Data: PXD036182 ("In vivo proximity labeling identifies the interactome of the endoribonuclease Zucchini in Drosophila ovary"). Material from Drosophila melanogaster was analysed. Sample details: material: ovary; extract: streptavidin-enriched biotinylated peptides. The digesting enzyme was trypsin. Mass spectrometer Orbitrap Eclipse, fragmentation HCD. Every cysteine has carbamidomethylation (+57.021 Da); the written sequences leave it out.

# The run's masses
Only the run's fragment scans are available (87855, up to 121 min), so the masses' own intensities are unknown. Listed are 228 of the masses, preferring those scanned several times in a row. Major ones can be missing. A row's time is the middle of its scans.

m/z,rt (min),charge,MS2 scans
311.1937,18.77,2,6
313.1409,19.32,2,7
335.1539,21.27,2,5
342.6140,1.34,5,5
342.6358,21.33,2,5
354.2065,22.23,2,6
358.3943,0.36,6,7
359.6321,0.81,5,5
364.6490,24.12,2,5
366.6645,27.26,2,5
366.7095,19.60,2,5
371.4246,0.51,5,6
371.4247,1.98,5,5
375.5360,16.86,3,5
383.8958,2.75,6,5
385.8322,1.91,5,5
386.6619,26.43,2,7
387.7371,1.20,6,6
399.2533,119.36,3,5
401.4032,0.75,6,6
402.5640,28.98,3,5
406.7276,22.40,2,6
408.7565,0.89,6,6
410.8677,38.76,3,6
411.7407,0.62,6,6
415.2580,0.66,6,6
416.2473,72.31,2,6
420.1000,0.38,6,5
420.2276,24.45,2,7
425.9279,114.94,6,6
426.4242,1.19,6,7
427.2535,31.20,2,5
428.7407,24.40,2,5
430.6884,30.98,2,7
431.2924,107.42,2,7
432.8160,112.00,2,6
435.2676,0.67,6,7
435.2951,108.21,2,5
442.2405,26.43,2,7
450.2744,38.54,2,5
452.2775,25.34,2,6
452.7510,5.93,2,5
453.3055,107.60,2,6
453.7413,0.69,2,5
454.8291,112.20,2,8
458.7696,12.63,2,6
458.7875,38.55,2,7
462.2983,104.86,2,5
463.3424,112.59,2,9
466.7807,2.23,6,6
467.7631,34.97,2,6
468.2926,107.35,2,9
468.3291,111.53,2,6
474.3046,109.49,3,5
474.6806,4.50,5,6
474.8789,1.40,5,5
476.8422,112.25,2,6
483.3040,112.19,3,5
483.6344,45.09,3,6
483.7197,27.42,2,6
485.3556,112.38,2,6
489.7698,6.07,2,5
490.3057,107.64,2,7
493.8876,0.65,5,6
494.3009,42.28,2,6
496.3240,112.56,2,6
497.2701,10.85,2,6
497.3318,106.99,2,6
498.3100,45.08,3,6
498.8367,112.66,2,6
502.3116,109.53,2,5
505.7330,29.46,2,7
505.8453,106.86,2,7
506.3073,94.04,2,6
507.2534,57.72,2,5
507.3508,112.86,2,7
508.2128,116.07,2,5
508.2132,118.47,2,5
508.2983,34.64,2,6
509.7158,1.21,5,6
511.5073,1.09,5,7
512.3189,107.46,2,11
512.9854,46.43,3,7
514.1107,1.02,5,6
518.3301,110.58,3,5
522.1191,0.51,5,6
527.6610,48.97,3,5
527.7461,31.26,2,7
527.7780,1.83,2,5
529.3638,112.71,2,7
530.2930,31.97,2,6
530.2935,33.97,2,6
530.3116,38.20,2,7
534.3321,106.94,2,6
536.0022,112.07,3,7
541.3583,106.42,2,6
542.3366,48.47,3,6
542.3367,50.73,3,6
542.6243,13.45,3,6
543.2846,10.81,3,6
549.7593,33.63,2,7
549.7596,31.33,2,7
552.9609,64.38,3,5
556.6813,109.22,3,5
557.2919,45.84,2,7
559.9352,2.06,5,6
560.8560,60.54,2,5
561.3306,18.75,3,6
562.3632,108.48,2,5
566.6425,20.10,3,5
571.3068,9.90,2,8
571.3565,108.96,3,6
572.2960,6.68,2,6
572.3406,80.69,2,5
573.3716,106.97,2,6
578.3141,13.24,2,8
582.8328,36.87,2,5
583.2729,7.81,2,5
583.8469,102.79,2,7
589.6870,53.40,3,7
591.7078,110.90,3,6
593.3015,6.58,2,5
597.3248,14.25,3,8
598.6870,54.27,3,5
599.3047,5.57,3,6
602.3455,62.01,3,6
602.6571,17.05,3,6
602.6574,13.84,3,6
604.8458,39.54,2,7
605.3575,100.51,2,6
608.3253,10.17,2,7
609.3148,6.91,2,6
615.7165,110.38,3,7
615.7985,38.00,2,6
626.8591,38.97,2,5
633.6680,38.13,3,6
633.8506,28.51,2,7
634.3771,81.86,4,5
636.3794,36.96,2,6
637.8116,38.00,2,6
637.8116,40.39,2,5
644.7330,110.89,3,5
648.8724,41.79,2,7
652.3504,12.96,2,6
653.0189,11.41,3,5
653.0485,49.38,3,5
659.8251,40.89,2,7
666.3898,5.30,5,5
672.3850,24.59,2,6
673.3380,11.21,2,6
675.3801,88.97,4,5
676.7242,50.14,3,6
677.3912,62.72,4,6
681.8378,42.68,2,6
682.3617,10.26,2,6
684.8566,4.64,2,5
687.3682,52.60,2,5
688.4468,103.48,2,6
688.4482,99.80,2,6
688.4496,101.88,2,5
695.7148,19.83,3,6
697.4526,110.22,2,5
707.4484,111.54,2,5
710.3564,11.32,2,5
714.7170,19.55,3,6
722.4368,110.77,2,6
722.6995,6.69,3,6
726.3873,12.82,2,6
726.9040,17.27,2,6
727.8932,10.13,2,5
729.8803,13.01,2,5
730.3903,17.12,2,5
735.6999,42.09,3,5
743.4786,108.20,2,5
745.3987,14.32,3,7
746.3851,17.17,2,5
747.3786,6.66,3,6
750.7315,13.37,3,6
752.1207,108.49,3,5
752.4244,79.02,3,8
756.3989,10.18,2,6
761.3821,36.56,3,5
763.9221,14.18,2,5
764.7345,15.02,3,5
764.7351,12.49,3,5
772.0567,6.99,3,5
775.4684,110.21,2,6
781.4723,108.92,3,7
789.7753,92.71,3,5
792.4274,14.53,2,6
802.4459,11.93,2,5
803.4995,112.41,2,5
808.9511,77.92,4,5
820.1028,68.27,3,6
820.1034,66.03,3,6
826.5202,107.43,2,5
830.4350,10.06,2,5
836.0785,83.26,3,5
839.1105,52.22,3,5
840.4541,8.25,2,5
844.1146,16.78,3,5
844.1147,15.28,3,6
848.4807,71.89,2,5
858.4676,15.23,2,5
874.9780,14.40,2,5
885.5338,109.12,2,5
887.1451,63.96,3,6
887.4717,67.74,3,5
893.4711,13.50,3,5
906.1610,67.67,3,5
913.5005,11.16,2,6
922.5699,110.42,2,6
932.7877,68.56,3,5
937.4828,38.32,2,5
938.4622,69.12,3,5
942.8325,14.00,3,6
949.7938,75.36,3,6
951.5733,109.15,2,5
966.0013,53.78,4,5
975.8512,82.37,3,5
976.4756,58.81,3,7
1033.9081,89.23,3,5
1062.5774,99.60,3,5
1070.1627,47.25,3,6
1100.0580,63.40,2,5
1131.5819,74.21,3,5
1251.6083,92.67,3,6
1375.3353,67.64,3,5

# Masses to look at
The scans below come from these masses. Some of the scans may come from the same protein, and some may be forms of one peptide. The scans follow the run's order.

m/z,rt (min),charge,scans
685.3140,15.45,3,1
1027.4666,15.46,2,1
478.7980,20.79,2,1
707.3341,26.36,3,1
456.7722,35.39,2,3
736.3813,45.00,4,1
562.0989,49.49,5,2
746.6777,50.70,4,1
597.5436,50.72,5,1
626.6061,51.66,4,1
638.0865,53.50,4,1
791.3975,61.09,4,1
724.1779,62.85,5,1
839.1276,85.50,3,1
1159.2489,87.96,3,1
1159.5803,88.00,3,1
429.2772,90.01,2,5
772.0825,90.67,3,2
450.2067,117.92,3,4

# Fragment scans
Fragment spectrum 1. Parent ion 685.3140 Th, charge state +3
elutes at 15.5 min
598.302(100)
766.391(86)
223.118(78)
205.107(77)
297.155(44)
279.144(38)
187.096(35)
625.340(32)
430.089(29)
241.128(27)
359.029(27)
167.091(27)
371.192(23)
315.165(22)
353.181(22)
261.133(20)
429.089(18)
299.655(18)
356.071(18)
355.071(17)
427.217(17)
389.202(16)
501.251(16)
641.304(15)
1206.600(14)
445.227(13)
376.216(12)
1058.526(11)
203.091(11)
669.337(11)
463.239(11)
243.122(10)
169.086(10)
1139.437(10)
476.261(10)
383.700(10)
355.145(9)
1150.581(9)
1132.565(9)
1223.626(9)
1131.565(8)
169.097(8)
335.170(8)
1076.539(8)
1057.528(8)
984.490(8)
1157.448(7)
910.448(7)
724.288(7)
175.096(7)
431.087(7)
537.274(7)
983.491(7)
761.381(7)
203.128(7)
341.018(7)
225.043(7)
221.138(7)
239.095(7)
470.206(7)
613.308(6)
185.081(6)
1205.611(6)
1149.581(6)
Fragment assignments: 501.25 y4, 598.30 y5 +P, 299.66 y5++, 669.34 y6 +A, 335.17 y6++, 766.39 y7 +P, 383.70 y7++, 724.29 b9, 1149.58 y12-H2O, 1157.45 b14-H2O, 355.15 int(PPC)
Best candidate: SAYGGSSGGYGGSSIPAPPCPK, probability 60%; or other, probability 40%

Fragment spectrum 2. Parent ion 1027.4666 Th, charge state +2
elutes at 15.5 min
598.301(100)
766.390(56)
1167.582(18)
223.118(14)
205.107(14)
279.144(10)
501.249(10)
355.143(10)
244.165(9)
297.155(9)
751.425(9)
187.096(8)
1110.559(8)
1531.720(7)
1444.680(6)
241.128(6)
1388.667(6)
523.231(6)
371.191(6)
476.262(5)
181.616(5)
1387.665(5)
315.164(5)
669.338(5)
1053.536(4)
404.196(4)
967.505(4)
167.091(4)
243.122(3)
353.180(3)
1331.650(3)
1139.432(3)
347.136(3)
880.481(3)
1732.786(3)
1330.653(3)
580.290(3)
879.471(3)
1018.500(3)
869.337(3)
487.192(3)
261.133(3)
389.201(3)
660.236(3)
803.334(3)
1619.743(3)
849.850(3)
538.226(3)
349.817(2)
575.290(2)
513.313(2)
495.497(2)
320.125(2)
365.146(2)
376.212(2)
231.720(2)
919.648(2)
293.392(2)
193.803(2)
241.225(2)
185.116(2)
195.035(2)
Fragment assignments: 244.17 y2 +PK, 404.20 y3 +C, 501.25 y4 +P, 598.30 y5 +P, 669.34 y6 +A, 766.39 y7 +P, 879.47 y8 +I, 1053.54 y10 +SS, 1110.56 y11 +G, 1167.58 y12 +G, 1330.65 y13 +Y, 1387.67 y14 +G, 1444.68 y15 +G, 1531.72 y16 +S, 1732.79 y19 +GGS, 575.29 y12-H2O++, 869.34 b10-H2O, 355.14 int(PPC), 365.15 int(YGGS), 523.23 int(PAPPC), 880.48 y8 iso1, 1331.65 y13 iso1, 1388.67 y14 iso1
Best candidate: SAYGGSSGGYGGSSIPAPPCPK, probability 99%

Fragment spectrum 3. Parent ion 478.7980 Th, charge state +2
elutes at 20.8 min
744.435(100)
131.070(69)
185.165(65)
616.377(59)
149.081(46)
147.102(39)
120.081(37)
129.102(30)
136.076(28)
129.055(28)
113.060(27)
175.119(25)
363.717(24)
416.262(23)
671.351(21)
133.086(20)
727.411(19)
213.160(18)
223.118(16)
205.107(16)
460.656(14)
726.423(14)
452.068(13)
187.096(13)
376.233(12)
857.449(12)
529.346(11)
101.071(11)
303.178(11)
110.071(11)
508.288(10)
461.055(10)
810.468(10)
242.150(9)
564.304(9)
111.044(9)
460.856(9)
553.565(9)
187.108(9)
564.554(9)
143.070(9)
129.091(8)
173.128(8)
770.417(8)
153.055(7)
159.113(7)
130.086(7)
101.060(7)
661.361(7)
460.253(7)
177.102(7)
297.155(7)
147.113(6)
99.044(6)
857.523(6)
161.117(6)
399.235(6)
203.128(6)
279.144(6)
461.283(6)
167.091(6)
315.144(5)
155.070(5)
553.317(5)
Fragment assignments: 175.12 y1 +R, 303.18 y2 +Q, 416.26 y3 +L, 529.35 y4 +I, 616.38 y5 +S, 744.44 y6 +Q, 857.52 y7 +I, 213.16 b2 +VI, 399.24 y3-NH3, 726.42 y6-H2O, 727.41 y6-NH3, 363.72 y6-H2O++, 185.17 a2, 101.07 immonium Q
Best candidate: VIQSILQR, probability 99%

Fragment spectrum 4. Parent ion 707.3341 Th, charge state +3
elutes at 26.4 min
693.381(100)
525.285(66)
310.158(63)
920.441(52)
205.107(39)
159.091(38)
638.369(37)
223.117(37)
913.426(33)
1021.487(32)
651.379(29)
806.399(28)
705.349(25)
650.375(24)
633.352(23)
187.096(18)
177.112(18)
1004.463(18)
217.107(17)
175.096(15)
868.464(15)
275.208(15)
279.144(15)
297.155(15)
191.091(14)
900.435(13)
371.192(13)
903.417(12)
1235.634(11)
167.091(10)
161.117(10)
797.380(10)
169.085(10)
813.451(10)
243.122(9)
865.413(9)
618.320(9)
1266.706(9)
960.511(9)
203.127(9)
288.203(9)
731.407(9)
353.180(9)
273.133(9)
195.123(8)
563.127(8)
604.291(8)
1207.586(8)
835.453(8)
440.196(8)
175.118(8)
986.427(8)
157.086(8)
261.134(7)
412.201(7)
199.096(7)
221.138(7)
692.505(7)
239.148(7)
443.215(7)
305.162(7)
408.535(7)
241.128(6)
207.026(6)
Fragment assignments: 275.21 y2 +KK, 618.32 y5 +NND, 705.35 y6 +S, 353.18 y6++, 806.40 y7 +T, 920.44 y8 +N, 1021.49 y9 +T, 604.29 y10++ +W, 525.29 b3 +LGK[+226.0776], 638.37 b4 +I, 913.43 b6 +CD, 903.42 y8-NH3, 1004.46 y9-NH3, 159.09 immonium W
Best candidate: LGK[+226.0776]ICDWTNTSNNDKK, probability 80%; or other, probability 20%

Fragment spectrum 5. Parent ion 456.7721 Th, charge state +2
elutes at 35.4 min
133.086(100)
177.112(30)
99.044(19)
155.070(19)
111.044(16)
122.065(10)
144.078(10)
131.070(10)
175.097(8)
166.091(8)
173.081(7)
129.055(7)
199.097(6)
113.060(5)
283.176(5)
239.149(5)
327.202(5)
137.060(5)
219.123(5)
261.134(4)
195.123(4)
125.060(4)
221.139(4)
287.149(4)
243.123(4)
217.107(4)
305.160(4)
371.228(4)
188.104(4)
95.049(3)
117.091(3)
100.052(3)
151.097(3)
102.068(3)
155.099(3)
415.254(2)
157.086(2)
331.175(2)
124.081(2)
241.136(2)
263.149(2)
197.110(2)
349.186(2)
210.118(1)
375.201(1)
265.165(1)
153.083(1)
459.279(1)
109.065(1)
Fragment assignments: none
Best candidate: no peptide assigned

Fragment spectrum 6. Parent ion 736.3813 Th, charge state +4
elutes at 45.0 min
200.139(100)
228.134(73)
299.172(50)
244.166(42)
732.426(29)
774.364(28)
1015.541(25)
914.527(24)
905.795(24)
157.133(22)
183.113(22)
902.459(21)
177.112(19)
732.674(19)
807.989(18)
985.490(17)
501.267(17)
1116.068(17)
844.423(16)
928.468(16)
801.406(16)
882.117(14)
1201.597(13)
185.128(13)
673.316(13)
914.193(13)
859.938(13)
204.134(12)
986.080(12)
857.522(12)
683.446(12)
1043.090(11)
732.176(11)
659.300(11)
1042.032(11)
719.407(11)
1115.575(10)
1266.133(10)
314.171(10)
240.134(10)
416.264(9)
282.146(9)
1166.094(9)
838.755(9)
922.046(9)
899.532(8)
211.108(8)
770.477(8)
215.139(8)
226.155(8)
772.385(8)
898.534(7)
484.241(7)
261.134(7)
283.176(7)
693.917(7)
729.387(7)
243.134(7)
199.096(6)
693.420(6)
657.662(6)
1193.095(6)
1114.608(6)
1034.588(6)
Fragment assignments: 244.17 y2 +PK, 501.27 y4 +QE, 673.32 y6 +GD, 774.36 y7 +T, 902.46 y8 +K, 1015.54 y9 +L, 1114.61 y10 +V, 729.39 y13++ +SQQ, 859.94 y15++ +NF, 928.47 y16++ +H, 985.49 y17++ +N, 1042.03 y18++ +I, 1115.58 y19++ +F, 1166.09 y20++ +T, 801.41 y21+++ +A, 1266.13 y22++ +E, 844.42 y22+++, 882.12 y23+++ +I, 905.80 y24+++ +A, 228.13 b2 +NL, 299.17 b3 +A, 226.16 y2-H2O, 484.24 y4-NH3, 1193.10 y21-NH3++, 211.11 b2-NH3, 282.15 b3-NH3, 200.14 a2, 157.13 int(LA-CO), 185.13 int(LA), 215.14 int(IE-CO), 243.13 int(IE), 314.17 int(AIE), 1116.07 y19++ iso1
Best candidate: NLAIEATFINHNFSQQVLKTGDQEPK, probability 99%

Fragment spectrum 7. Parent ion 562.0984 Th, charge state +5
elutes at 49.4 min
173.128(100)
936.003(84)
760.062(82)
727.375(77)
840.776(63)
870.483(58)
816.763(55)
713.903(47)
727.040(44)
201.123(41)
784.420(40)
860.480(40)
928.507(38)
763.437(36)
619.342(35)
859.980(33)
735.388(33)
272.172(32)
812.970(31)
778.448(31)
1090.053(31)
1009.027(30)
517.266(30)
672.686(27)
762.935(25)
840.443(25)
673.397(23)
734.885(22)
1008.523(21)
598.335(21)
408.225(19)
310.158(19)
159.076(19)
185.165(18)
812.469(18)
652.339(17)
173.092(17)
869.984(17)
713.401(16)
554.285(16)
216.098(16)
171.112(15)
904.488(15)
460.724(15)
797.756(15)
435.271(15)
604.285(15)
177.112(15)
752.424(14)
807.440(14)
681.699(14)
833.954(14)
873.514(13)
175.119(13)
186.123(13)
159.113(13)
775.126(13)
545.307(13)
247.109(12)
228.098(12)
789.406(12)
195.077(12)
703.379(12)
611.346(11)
Fragment assignments: 673.40 y5, 873.51 y7 +SI, 778.45 y13++, 859.98 y14++ +Y, 928.51 y15++ +H, 619.34 y15+++, 1008.52 y16++ +C, 672.69 y16+++, 1090.05 y17++ +Y, 727.04 y17+++, 760.06 y18+++ +V, 797.76 y19+++ +L, 816.76 y20+++ +G, 840.44 y21+++ +A, 201.12 b2 +LS, 173.13 a2, 216.10 int(SAG), 727.38 y17+++ iso1, 840.78 y21+++ iso1, 860.48 y14++ iso1, 1009.03 y16++ iso1
Best candidate: LSSAGLVYCHYGERVIQSILQREK, probability 99%

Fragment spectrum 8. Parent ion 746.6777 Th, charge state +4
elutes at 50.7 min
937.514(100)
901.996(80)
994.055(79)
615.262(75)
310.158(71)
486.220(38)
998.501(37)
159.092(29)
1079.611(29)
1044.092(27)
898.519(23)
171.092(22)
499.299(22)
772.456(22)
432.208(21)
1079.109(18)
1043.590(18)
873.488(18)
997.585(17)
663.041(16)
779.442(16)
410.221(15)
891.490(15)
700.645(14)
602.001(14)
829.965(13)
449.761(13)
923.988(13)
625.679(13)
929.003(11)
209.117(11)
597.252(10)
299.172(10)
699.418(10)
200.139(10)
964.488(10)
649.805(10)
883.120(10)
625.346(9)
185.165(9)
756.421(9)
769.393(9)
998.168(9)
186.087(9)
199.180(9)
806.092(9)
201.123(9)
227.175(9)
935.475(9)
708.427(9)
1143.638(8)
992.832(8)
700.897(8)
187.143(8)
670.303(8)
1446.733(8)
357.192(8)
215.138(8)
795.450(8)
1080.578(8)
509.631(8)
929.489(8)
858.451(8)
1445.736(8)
Fragment assignments: 708.43 y12++, 772.46 y13++ +Q, 829.97 y14++ +D, 873.49 y15++ +S, 902.00 y16++ +G, 937.51 y17++ +A, 625.35 y17+++, 994.06 y18++ +L, 663.04 y18+++, 1043.59 y19++ +V, 1079.11 y20++ +A, 795.45 y22+++ +VQ, 700.65 y25++++ +KWT, 499.30 b4, 699.42 b6 +TV, 898.52 b8 +QA, 449.76 b8++, 997.59 b9 +V, 929.00 y17-NH3++, 200.14 int(AK), 201.12 int(TV), 299.17 int(VQA), 159.09 immonium W, 625.68 y17+++ iso1, 700.90 y25++++ iso1, 1044.09 y19++ iso1, 1079.61 y20++ iso1
Best candidate: LAKWTVQAVLAGSDQLKLGYVSRINPR, probability 90%

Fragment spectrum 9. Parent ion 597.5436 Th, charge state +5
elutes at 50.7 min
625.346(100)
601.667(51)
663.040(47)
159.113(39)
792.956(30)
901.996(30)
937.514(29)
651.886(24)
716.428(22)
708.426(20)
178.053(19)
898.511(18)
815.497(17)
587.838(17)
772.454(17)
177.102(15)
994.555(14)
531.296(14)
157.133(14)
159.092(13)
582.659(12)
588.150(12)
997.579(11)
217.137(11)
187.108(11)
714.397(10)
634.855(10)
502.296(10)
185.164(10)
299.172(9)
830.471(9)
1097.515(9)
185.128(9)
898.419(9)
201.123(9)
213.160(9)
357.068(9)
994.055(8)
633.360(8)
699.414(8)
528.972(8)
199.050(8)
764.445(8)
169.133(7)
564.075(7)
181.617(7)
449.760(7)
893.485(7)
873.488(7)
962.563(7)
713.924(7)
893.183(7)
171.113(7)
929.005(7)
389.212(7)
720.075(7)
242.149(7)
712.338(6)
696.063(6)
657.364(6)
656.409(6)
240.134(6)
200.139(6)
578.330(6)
The same neutral mass as scan 8, in a different charge state and at about the same time. The peaks in common include that scan's y12++, y13++, y15++, y16++, y17++, y17+++, y18++ and y18+++.
Fragment assignments: 531.30 y9++, 587.84 y10++ +L, 651.89 y11++ +K, 708.43 y12++ +L, 772.45 y13++ +Q, 873.49 y15++ +SD, 582.66 y15+++, 902.00 y16++ +G, 601.67 y16+++, 937.51 y17++ +A, 625.35 y17+++, 994.06 y18++ +L, 663.04 y18+++, 696.06 y19+++ +V, 185.13 b2 +LA, 699.41 b6, 898.51 b8 +QA, 449.76 b8++, 997.58 b9 +V, 893.49 y16-NH3++, 929.01 y17-NH3++, 157.13 a2, 159.11 int(VS-CO), 171.11 int(AV), 185.16 int(VL-CO), 187.11 int(VS), 200.14 int(AK), 201.12 int(TV), 213.16 int(VL), 242.15 int(QL), 299.17 int(VQA), 159.09 immonium W, 994.56 y18++ iso1
Best candidate: LAKWTVQAVLAGSDQLKLGYVSRINPR, probability 90%

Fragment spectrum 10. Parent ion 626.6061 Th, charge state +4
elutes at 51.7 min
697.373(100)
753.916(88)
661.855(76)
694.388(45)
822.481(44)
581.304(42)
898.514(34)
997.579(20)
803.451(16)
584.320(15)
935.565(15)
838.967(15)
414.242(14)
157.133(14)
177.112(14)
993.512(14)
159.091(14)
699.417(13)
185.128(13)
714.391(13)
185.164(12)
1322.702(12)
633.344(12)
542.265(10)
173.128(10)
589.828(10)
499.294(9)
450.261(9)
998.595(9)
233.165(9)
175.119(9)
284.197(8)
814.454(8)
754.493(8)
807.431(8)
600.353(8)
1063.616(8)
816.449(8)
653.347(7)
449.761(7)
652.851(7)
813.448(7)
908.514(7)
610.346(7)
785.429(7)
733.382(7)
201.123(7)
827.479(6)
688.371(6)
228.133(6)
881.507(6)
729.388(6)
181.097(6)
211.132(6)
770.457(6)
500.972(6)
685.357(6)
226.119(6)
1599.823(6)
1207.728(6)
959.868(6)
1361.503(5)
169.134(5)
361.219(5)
Against scan 9, the neutral mass is about 480.29 Da lighter. The peaks in common include scan 9's b2, b6, b8, b8++ and b9. Moved by the same mass, divided by the ion's charge: scan 9's y15++ to 633.34 (y11++ here), y16++ to 661.86 (y12++ here), y17++ to 697.37 (y13++ here), y18++ to 753.92 (y14++ here).
Fragment assignments: 175.12 y1 +R, 361.22 y3 +VS, 581.30 y5 +GY, 694.39 y6 +L, 822.48 y7 +K, 935.57 y8 +L, 1063.62 y9 +Q, 589.83 y10++ +D, 633.34 y11++ +S, 1322.70 y12 +G, 661.86 y12++, 697.37 y13++ +A, 753.92 y14++ +L, 803.45 y15++ +V, 838.97 y16++ +A, 185.13 b2 +LA, 600.35 b5 +KWT, 699.42 b6 +V, 827.48 b7 +Q, 414.24 b7++, 898.51 b8 +A, 449.76 b8++, 997.58 b9 +V, 652.85 y12-H2O++, 653.35 y12-NH3++, 688.37 y13-H2O++, 157.13 a2, 173.13 int(TV-CO), 201.12 int(TV), 228.13 int(VQ), 284.20 int(AVL), 159.09 immonium W
Best candidate: LAKWTVQAVLAGSDQLKLGYVSR, probability 99%

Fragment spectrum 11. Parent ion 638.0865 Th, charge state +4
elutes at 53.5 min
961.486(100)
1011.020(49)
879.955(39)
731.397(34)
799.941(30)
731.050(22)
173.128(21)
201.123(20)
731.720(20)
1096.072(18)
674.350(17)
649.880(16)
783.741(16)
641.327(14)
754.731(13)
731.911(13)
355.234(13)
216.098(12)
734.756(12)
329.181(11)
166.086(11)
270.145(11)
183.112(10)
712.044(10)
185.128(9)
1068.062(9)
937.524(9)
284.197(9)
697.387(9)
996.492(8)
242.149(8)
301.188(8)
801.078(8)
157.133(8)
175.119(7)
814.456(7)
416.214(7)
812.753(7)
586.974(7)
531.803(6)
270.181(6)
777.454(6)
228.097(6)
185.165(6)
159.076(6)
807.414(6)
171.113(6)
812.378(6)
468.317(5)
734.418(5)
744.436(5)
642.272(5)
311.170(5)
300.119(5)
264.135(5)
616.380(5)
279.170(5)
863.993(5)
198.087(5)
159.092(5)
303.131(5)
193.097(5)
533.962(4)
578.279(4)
Against scan 7, this peptide measures about 257.14 Da lighter. Shared peaks include that scan's b2. Moved by the same mass, divided by the ion's charge: scan 7's y7 to 616.38 (y5 here), y13++ to 649.88 (y11++ here), y15++ to 799.94 (y13++ here), y16++ to 879.96 (y14++ here), y16+++ to 586.97 (y14+++ here).
Fragment assignments: 175.12 y1 +R, 616.38 y5, 744.44 y6 +Q, 649.88 y11++, 799.94 y13++ +HY, 879.96 y14++ +C, 586.97 y14+++, 961.49 y15++ +Y, 641.33 y15+++, 1011.02 y16++ +V, 674.35 y16+++, 1096.07 y18++ +GL, 731.05 y18+++, 754.73 y19+++ +A, 783.74 y20+++ +S, 812.75 y21+++ +S, 201.12 b2 +LS, 416.21 b5 +SAG, 183.11 b2-H2O, 270.15 b3-H2O, 173.13 a2, 159.08 int(SA), 171.11 int(GL), 198.09 int(QS-H2O), 216.10 int(QS), 242.15 int(IQ), 270.18 int(GLV), 303.13 int(SSAG), 311.17 int(IQS-H2O), 329.18 int(IQS), 355.23 int(ILQ)
Best candidate: LSSAGLVYCHYGERVIQSILQR, probability 99%

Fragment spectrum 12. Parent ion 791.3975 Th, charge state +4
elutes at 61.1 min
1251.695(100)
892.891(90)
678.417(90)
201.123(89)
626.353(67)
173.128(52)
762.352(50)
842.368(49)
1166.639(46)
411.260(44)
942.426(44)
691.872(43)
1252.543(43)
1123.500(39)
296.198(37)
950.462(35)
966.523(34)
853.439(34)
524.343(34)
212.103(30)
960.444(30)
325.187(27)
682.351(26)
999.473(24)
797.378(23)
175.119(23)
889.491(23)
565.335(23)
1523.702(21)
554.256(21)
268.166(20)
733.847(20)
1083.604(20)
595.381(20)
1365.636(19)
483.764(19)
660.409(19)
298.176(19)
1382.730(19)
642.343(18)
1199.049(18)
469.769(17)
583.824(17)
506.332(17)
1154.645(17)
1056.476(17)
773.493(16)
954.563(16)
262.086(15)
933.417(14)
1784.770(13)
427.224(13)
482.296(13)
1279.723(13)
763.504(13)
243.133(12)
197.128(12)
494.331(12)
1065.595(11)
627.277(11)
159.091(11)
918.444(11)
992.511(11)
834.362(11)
Fragment assignments: 175.12 y1 +R, 554.26 y4 +TYD, 682.35 y5 +K, 797.38 y6 +D, 960.44 y7 +Y, 1123.50 y8 +Y, 1252.54 y9 +E, 1365.64 y10 +L, 733.85 y11++ +T, 1523.70 y12 +G, 762.35 y12++, 842.37 y13++ +C, 1784.77 y14 +T, 892.89 y14++, 942.43 y15++ +V, 1056.48 y17++ +DI, 1199.05 y20++ +EGV, 950.46 y24+++, 201.12 b2 +LS, 411.26 b4 +LP, 1166.64 b11, 583.82 b11++, 1279.72 b12 +I, 933.42 y15-H2O++, 296.20 b3-H2O, 173.13 a2, 212.10 int(PN), 243.13 int(LE), 262.09 int(TC), 298.18 int(SLP), 325.19 int(LPN)
Best candidate: LSLPNIKEGVDIVTCGTLEYYDKTYDR, probability 99%

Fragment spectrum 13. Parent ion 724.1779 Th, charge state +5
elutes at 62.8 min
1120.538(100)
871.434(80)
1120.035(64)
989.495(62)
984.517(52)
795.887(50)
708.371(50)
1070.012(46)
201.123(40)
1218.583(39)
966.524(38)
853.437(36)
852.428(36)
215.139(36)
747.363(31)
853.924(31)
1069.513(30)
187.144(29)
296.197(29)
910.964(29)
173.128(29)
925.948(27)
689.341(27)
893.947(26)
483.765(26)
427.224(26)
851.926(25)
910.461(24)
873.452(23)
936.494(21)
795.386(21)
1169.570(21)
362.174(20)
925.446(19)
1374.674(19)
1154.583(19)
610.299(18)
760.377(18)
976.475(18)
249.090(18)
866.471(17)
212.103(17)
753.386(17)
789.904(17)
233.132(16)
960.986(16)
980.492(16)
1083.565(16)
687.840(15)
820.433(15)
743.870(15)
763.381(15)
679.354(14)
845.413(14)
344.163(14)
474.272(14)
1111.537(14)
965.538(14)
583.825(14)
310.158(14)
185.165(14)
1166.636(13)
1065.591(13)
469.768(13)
Compared with scan 12, this peptide measures about 454.29 Da heavier. Recurring here: that scan's b2, b11 and b11++. Moved by the same mass, divided by the ion's charge: that scan's y11++ to 960.99 (y15++ here), y12++ to 989.50 (y16++ here), y13++ to 1069.51 (y17++ here), y14++ to 1120.04 (y18++ here), y15++ to 1169.57 (y19++ here).
Fragment assignments: 853.92 y13++, 910.46 y14++ +L, 960.99 y15++ +T, 989.50 y16++ +G, 1069.51 y17++ +C, 1120.04 y18++ +T, 1169.57 y19++ +V, 201.12 b2 +LS, 1166.64 b11, 583.83 b11++, 820.43 b15++, 845.41 y13-NH3++, 980.49 y16-H2O++, 296.20 b3-H2O, 173.13 a2, 910.96 y14++ iso1, 1070.01 y17++ iso1, 1120.54 y18++ iso1
Best candidate: LSLPNIKEGVDIVTCGTLEYYDKTYDRINVK, probability 90%

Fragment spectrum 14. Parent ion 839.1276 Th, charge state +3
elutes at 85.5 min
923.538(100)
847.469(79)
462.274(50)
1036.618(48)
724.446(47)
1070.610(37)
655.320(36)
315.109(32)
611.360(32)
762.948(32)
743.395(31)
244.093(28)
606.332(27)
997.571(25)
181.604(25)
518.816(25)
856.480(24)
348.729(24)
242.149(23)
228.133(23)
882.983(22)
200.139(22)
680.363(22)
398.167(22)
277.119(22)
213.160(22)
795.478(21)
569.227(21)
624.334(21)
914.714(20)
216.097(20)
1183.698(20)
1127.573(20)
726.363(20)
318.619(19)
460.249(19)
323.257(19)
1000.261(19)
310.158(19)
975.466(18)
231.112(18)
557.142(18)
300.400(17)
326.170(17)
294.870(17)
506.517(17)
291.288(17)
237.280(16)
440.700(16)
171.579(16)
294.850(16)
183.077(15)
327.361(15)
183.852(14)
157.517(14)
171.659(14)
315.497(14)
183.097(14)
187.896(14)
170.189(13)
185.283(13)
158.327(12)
Fragment assignments: 606.33 y5, 743.40 y6 +H, 856.48 y7 +L, 1070.61 y9 +TL, 1183.70 y10 +L, 847.47 y15++, 882.98 y16++ +A, 680.36 b6, 726.36 y6-NH3
Best candidate: [-17.0265]-QIVINEAAPGQDLLTLLHGVQFR, probability 90%

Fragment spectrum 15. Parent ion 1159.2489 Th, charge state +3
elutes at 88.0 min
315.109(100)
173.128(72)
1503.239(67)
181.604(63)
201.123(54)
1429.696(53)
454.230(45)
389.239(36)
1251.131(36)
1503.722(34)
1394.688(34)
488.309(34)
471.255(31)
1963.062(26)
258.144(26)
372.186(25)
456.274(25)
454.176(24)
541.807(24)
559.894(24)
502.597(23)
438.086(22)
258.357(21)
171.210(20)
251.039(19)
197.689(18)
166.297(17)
Fragment assignments: 389.24 y3 +IEK, 488.31 y4 +V, 1429.70 y25++, 1503.24 y26++ +F, 201.12 b2 +TV, 258.14 b3 +G, 372.19 b4 +N, 471.26 b5 +V, 454.23 b5-NH3, 173.13 a2
Best candidate: TVGNVFATDAILATIMCSTRSNYSWDIVIEK, probability 60%; or other, probability 40%

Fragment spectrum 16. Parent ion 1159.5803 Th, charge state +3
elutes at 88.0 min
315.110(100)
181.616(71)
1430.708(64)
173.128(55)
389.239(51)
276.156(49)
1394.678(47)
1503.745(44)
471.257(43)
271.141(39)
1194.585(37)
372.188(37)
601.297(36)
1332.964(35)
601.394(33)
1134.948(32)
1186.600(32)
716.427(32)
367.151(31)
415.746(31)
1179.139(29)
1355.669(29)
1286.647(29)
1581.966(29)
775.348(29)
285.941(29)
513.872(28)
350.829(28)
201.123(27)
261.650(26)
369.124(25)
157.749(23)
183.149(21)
Fragment assignments: 276.16 y2 +EK, 389.24 y3 +I, 601.39 y5 +IV, 716.43 y6 +D, 1194.59 y20++, 1286.65 y22++ +AI, 1394.68 y24++ +TD, 1503.75 y26++ +FA, 201.12 b2 +TV, 372.19 b4 +GN, 471.26 b5 +V, 601.30 b6-NH3, 173.13 a2, 271.14 int(VGN)
Best candidate: TVGNVFATDAILATIMCSTRSN[+0.9840]YSWDIVIEK, probability 90%

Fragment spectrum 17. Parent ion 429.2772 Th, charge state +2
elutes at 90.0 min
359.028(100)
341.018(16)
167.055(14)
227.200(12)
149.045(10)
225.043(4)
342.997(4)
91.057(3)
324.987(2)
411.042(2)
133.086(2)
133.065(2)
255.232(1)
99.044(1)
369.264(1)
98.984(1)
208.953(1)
Fragment assignments: none
Best candidate: unassigned

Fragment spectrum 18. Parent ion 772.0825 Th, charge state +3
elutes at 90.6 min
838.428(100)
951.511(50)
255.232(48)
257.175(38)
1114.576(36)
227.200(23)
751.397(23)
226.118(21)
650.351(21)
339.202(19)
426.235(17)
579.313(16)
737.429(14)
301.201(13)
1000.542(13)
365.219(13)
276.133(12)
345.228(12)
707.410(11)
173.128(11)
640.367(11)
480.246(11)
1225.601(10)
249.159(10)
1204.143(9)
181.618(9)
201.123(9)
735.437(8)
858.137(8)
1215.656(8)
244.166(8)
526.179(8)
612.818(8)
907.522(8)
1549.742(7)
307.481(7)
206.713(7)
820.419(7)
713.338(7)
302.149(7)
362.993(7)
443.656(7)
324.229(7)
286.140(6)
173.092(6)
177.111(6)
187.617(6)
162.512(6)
Fragment assignments: 365.22 y3 +AFK, 480.25 y4 +D, 579.31 y5 +V, 650.35 y6 +A, 751.40 y7 +T, 838.43 y8 +S, 951.51 y9 +L, 1114.58 y10 +Y, 201.12 b2 +IS, 426.24 b4 +PQ, 640.37 b6 +LT, 820.42 y8-H2O, 1225.60 y11-NH3, 612.82 y11-H2O++, 735.44 b7-H2O, 907.52 b9-H2O, 173.13 a2, 173.09 int(AT), 226.12 int(PQ), 276.13 int(FQ), 286.14 int(AVD), 339.20 int(PQL)
Best candidate: ISPQLTLATFQYLSTAVDAFK, probability 99%

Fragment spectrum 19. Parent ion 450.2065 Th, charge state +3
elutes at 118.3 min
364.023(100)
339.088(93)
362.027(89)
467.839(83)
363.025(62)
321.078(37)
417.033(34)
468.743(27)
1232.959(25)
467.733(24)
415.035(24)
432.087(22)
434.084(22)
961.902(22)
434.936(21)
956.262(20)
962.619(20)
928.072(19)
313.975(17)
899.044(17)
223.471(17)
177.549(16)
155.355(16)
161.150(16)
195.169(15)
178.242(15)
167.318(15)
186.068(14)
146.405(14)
Fragment assignments: none
Best candidate: unassigned

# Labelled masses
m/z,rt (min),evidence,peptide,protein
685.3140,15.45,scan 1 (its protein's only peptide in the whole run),SAYGGSSGGYGGSSIPAPPCPK (uncertain),"Vm26Aa, if the peptide is right (rests on one peptide)"
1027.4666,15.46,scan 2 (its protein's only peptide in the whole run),SAYGGSSGGYGGSSIPAPPCPK,Vm26Aa (rests on one peptide)
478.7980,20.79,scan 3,VIQSILQR,LD44814p (Q8MQQ5)
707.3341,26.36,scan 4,LGK[+226.0776]ICDWTNTSNNDKK (uncertain),"eIF3d1, if the peptide is right"
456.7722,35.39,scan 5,unknown,-
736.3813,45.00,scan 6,NLAIEATFINHNFSQQVLKTGDQEPK,eIF3d1
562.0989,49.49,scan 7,LSSAGLVYCHYGERVIQSILQREK,LD44814p (Q8MQQ5)
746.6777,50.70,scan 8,LAKWTVQAVLAGSDQLKLGYVSRINPR,eIF3d1
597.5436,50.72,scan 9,LAKWTVQAVLAGSDQLKLGYVSRINPR,eIF3d1
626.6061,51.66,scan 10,LAKWTVQAVLAGSDQLKLGYVSR,eIF3d1
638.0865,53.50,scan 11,LSSAGLVYCHYGERVIQSILQR,LD44814p (Q8MQQ5)
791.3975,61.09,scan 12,LSLPNIKEGVDIVTCGTLEYYDKTYDR,eIF3d1
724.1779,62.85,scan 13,LSLPNIKEGVDIVTCGTLEYYDKTYDRINVK,eIF3d1
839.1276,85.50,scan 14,[-17.0265]-QIVINEAAPGQDLLTLLHGVQFR,trol
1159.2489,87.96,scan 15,TVGNVFATDAILATIMCSTRSNYSWDIVIEK (uncertain),"eIF3d1, if the peptide is right"
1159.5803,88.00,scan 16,TVGNVFATDAILATIMCSTRSN[+0.9840]YSWDIVIEK,eIF3d1
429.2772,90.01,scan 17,unknown,-
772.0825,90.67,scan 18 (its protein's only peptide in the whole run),ISPQLTLATFQYLSTAVDAFK,uex (rests on one peptide)
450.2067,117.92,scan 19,unknown,-

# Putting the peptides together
- Scans 3, 7 and 11: 3 peptides of LD44814p (CG11980, Q8MQQ5). These scans cover residues 115-138 of its 360 residues.
- Scans 6, 8, 9, 10, 12, 13 and 16: 6 peptides of Eukaryotic translation initiation factor 3 subunit D-1 (eIF3d1, Q9VCK0). These scans cover residues 188-218, 247-277, 317-342 and 439-465 of its 560 residues. Scans 4 and 15 may belong here too.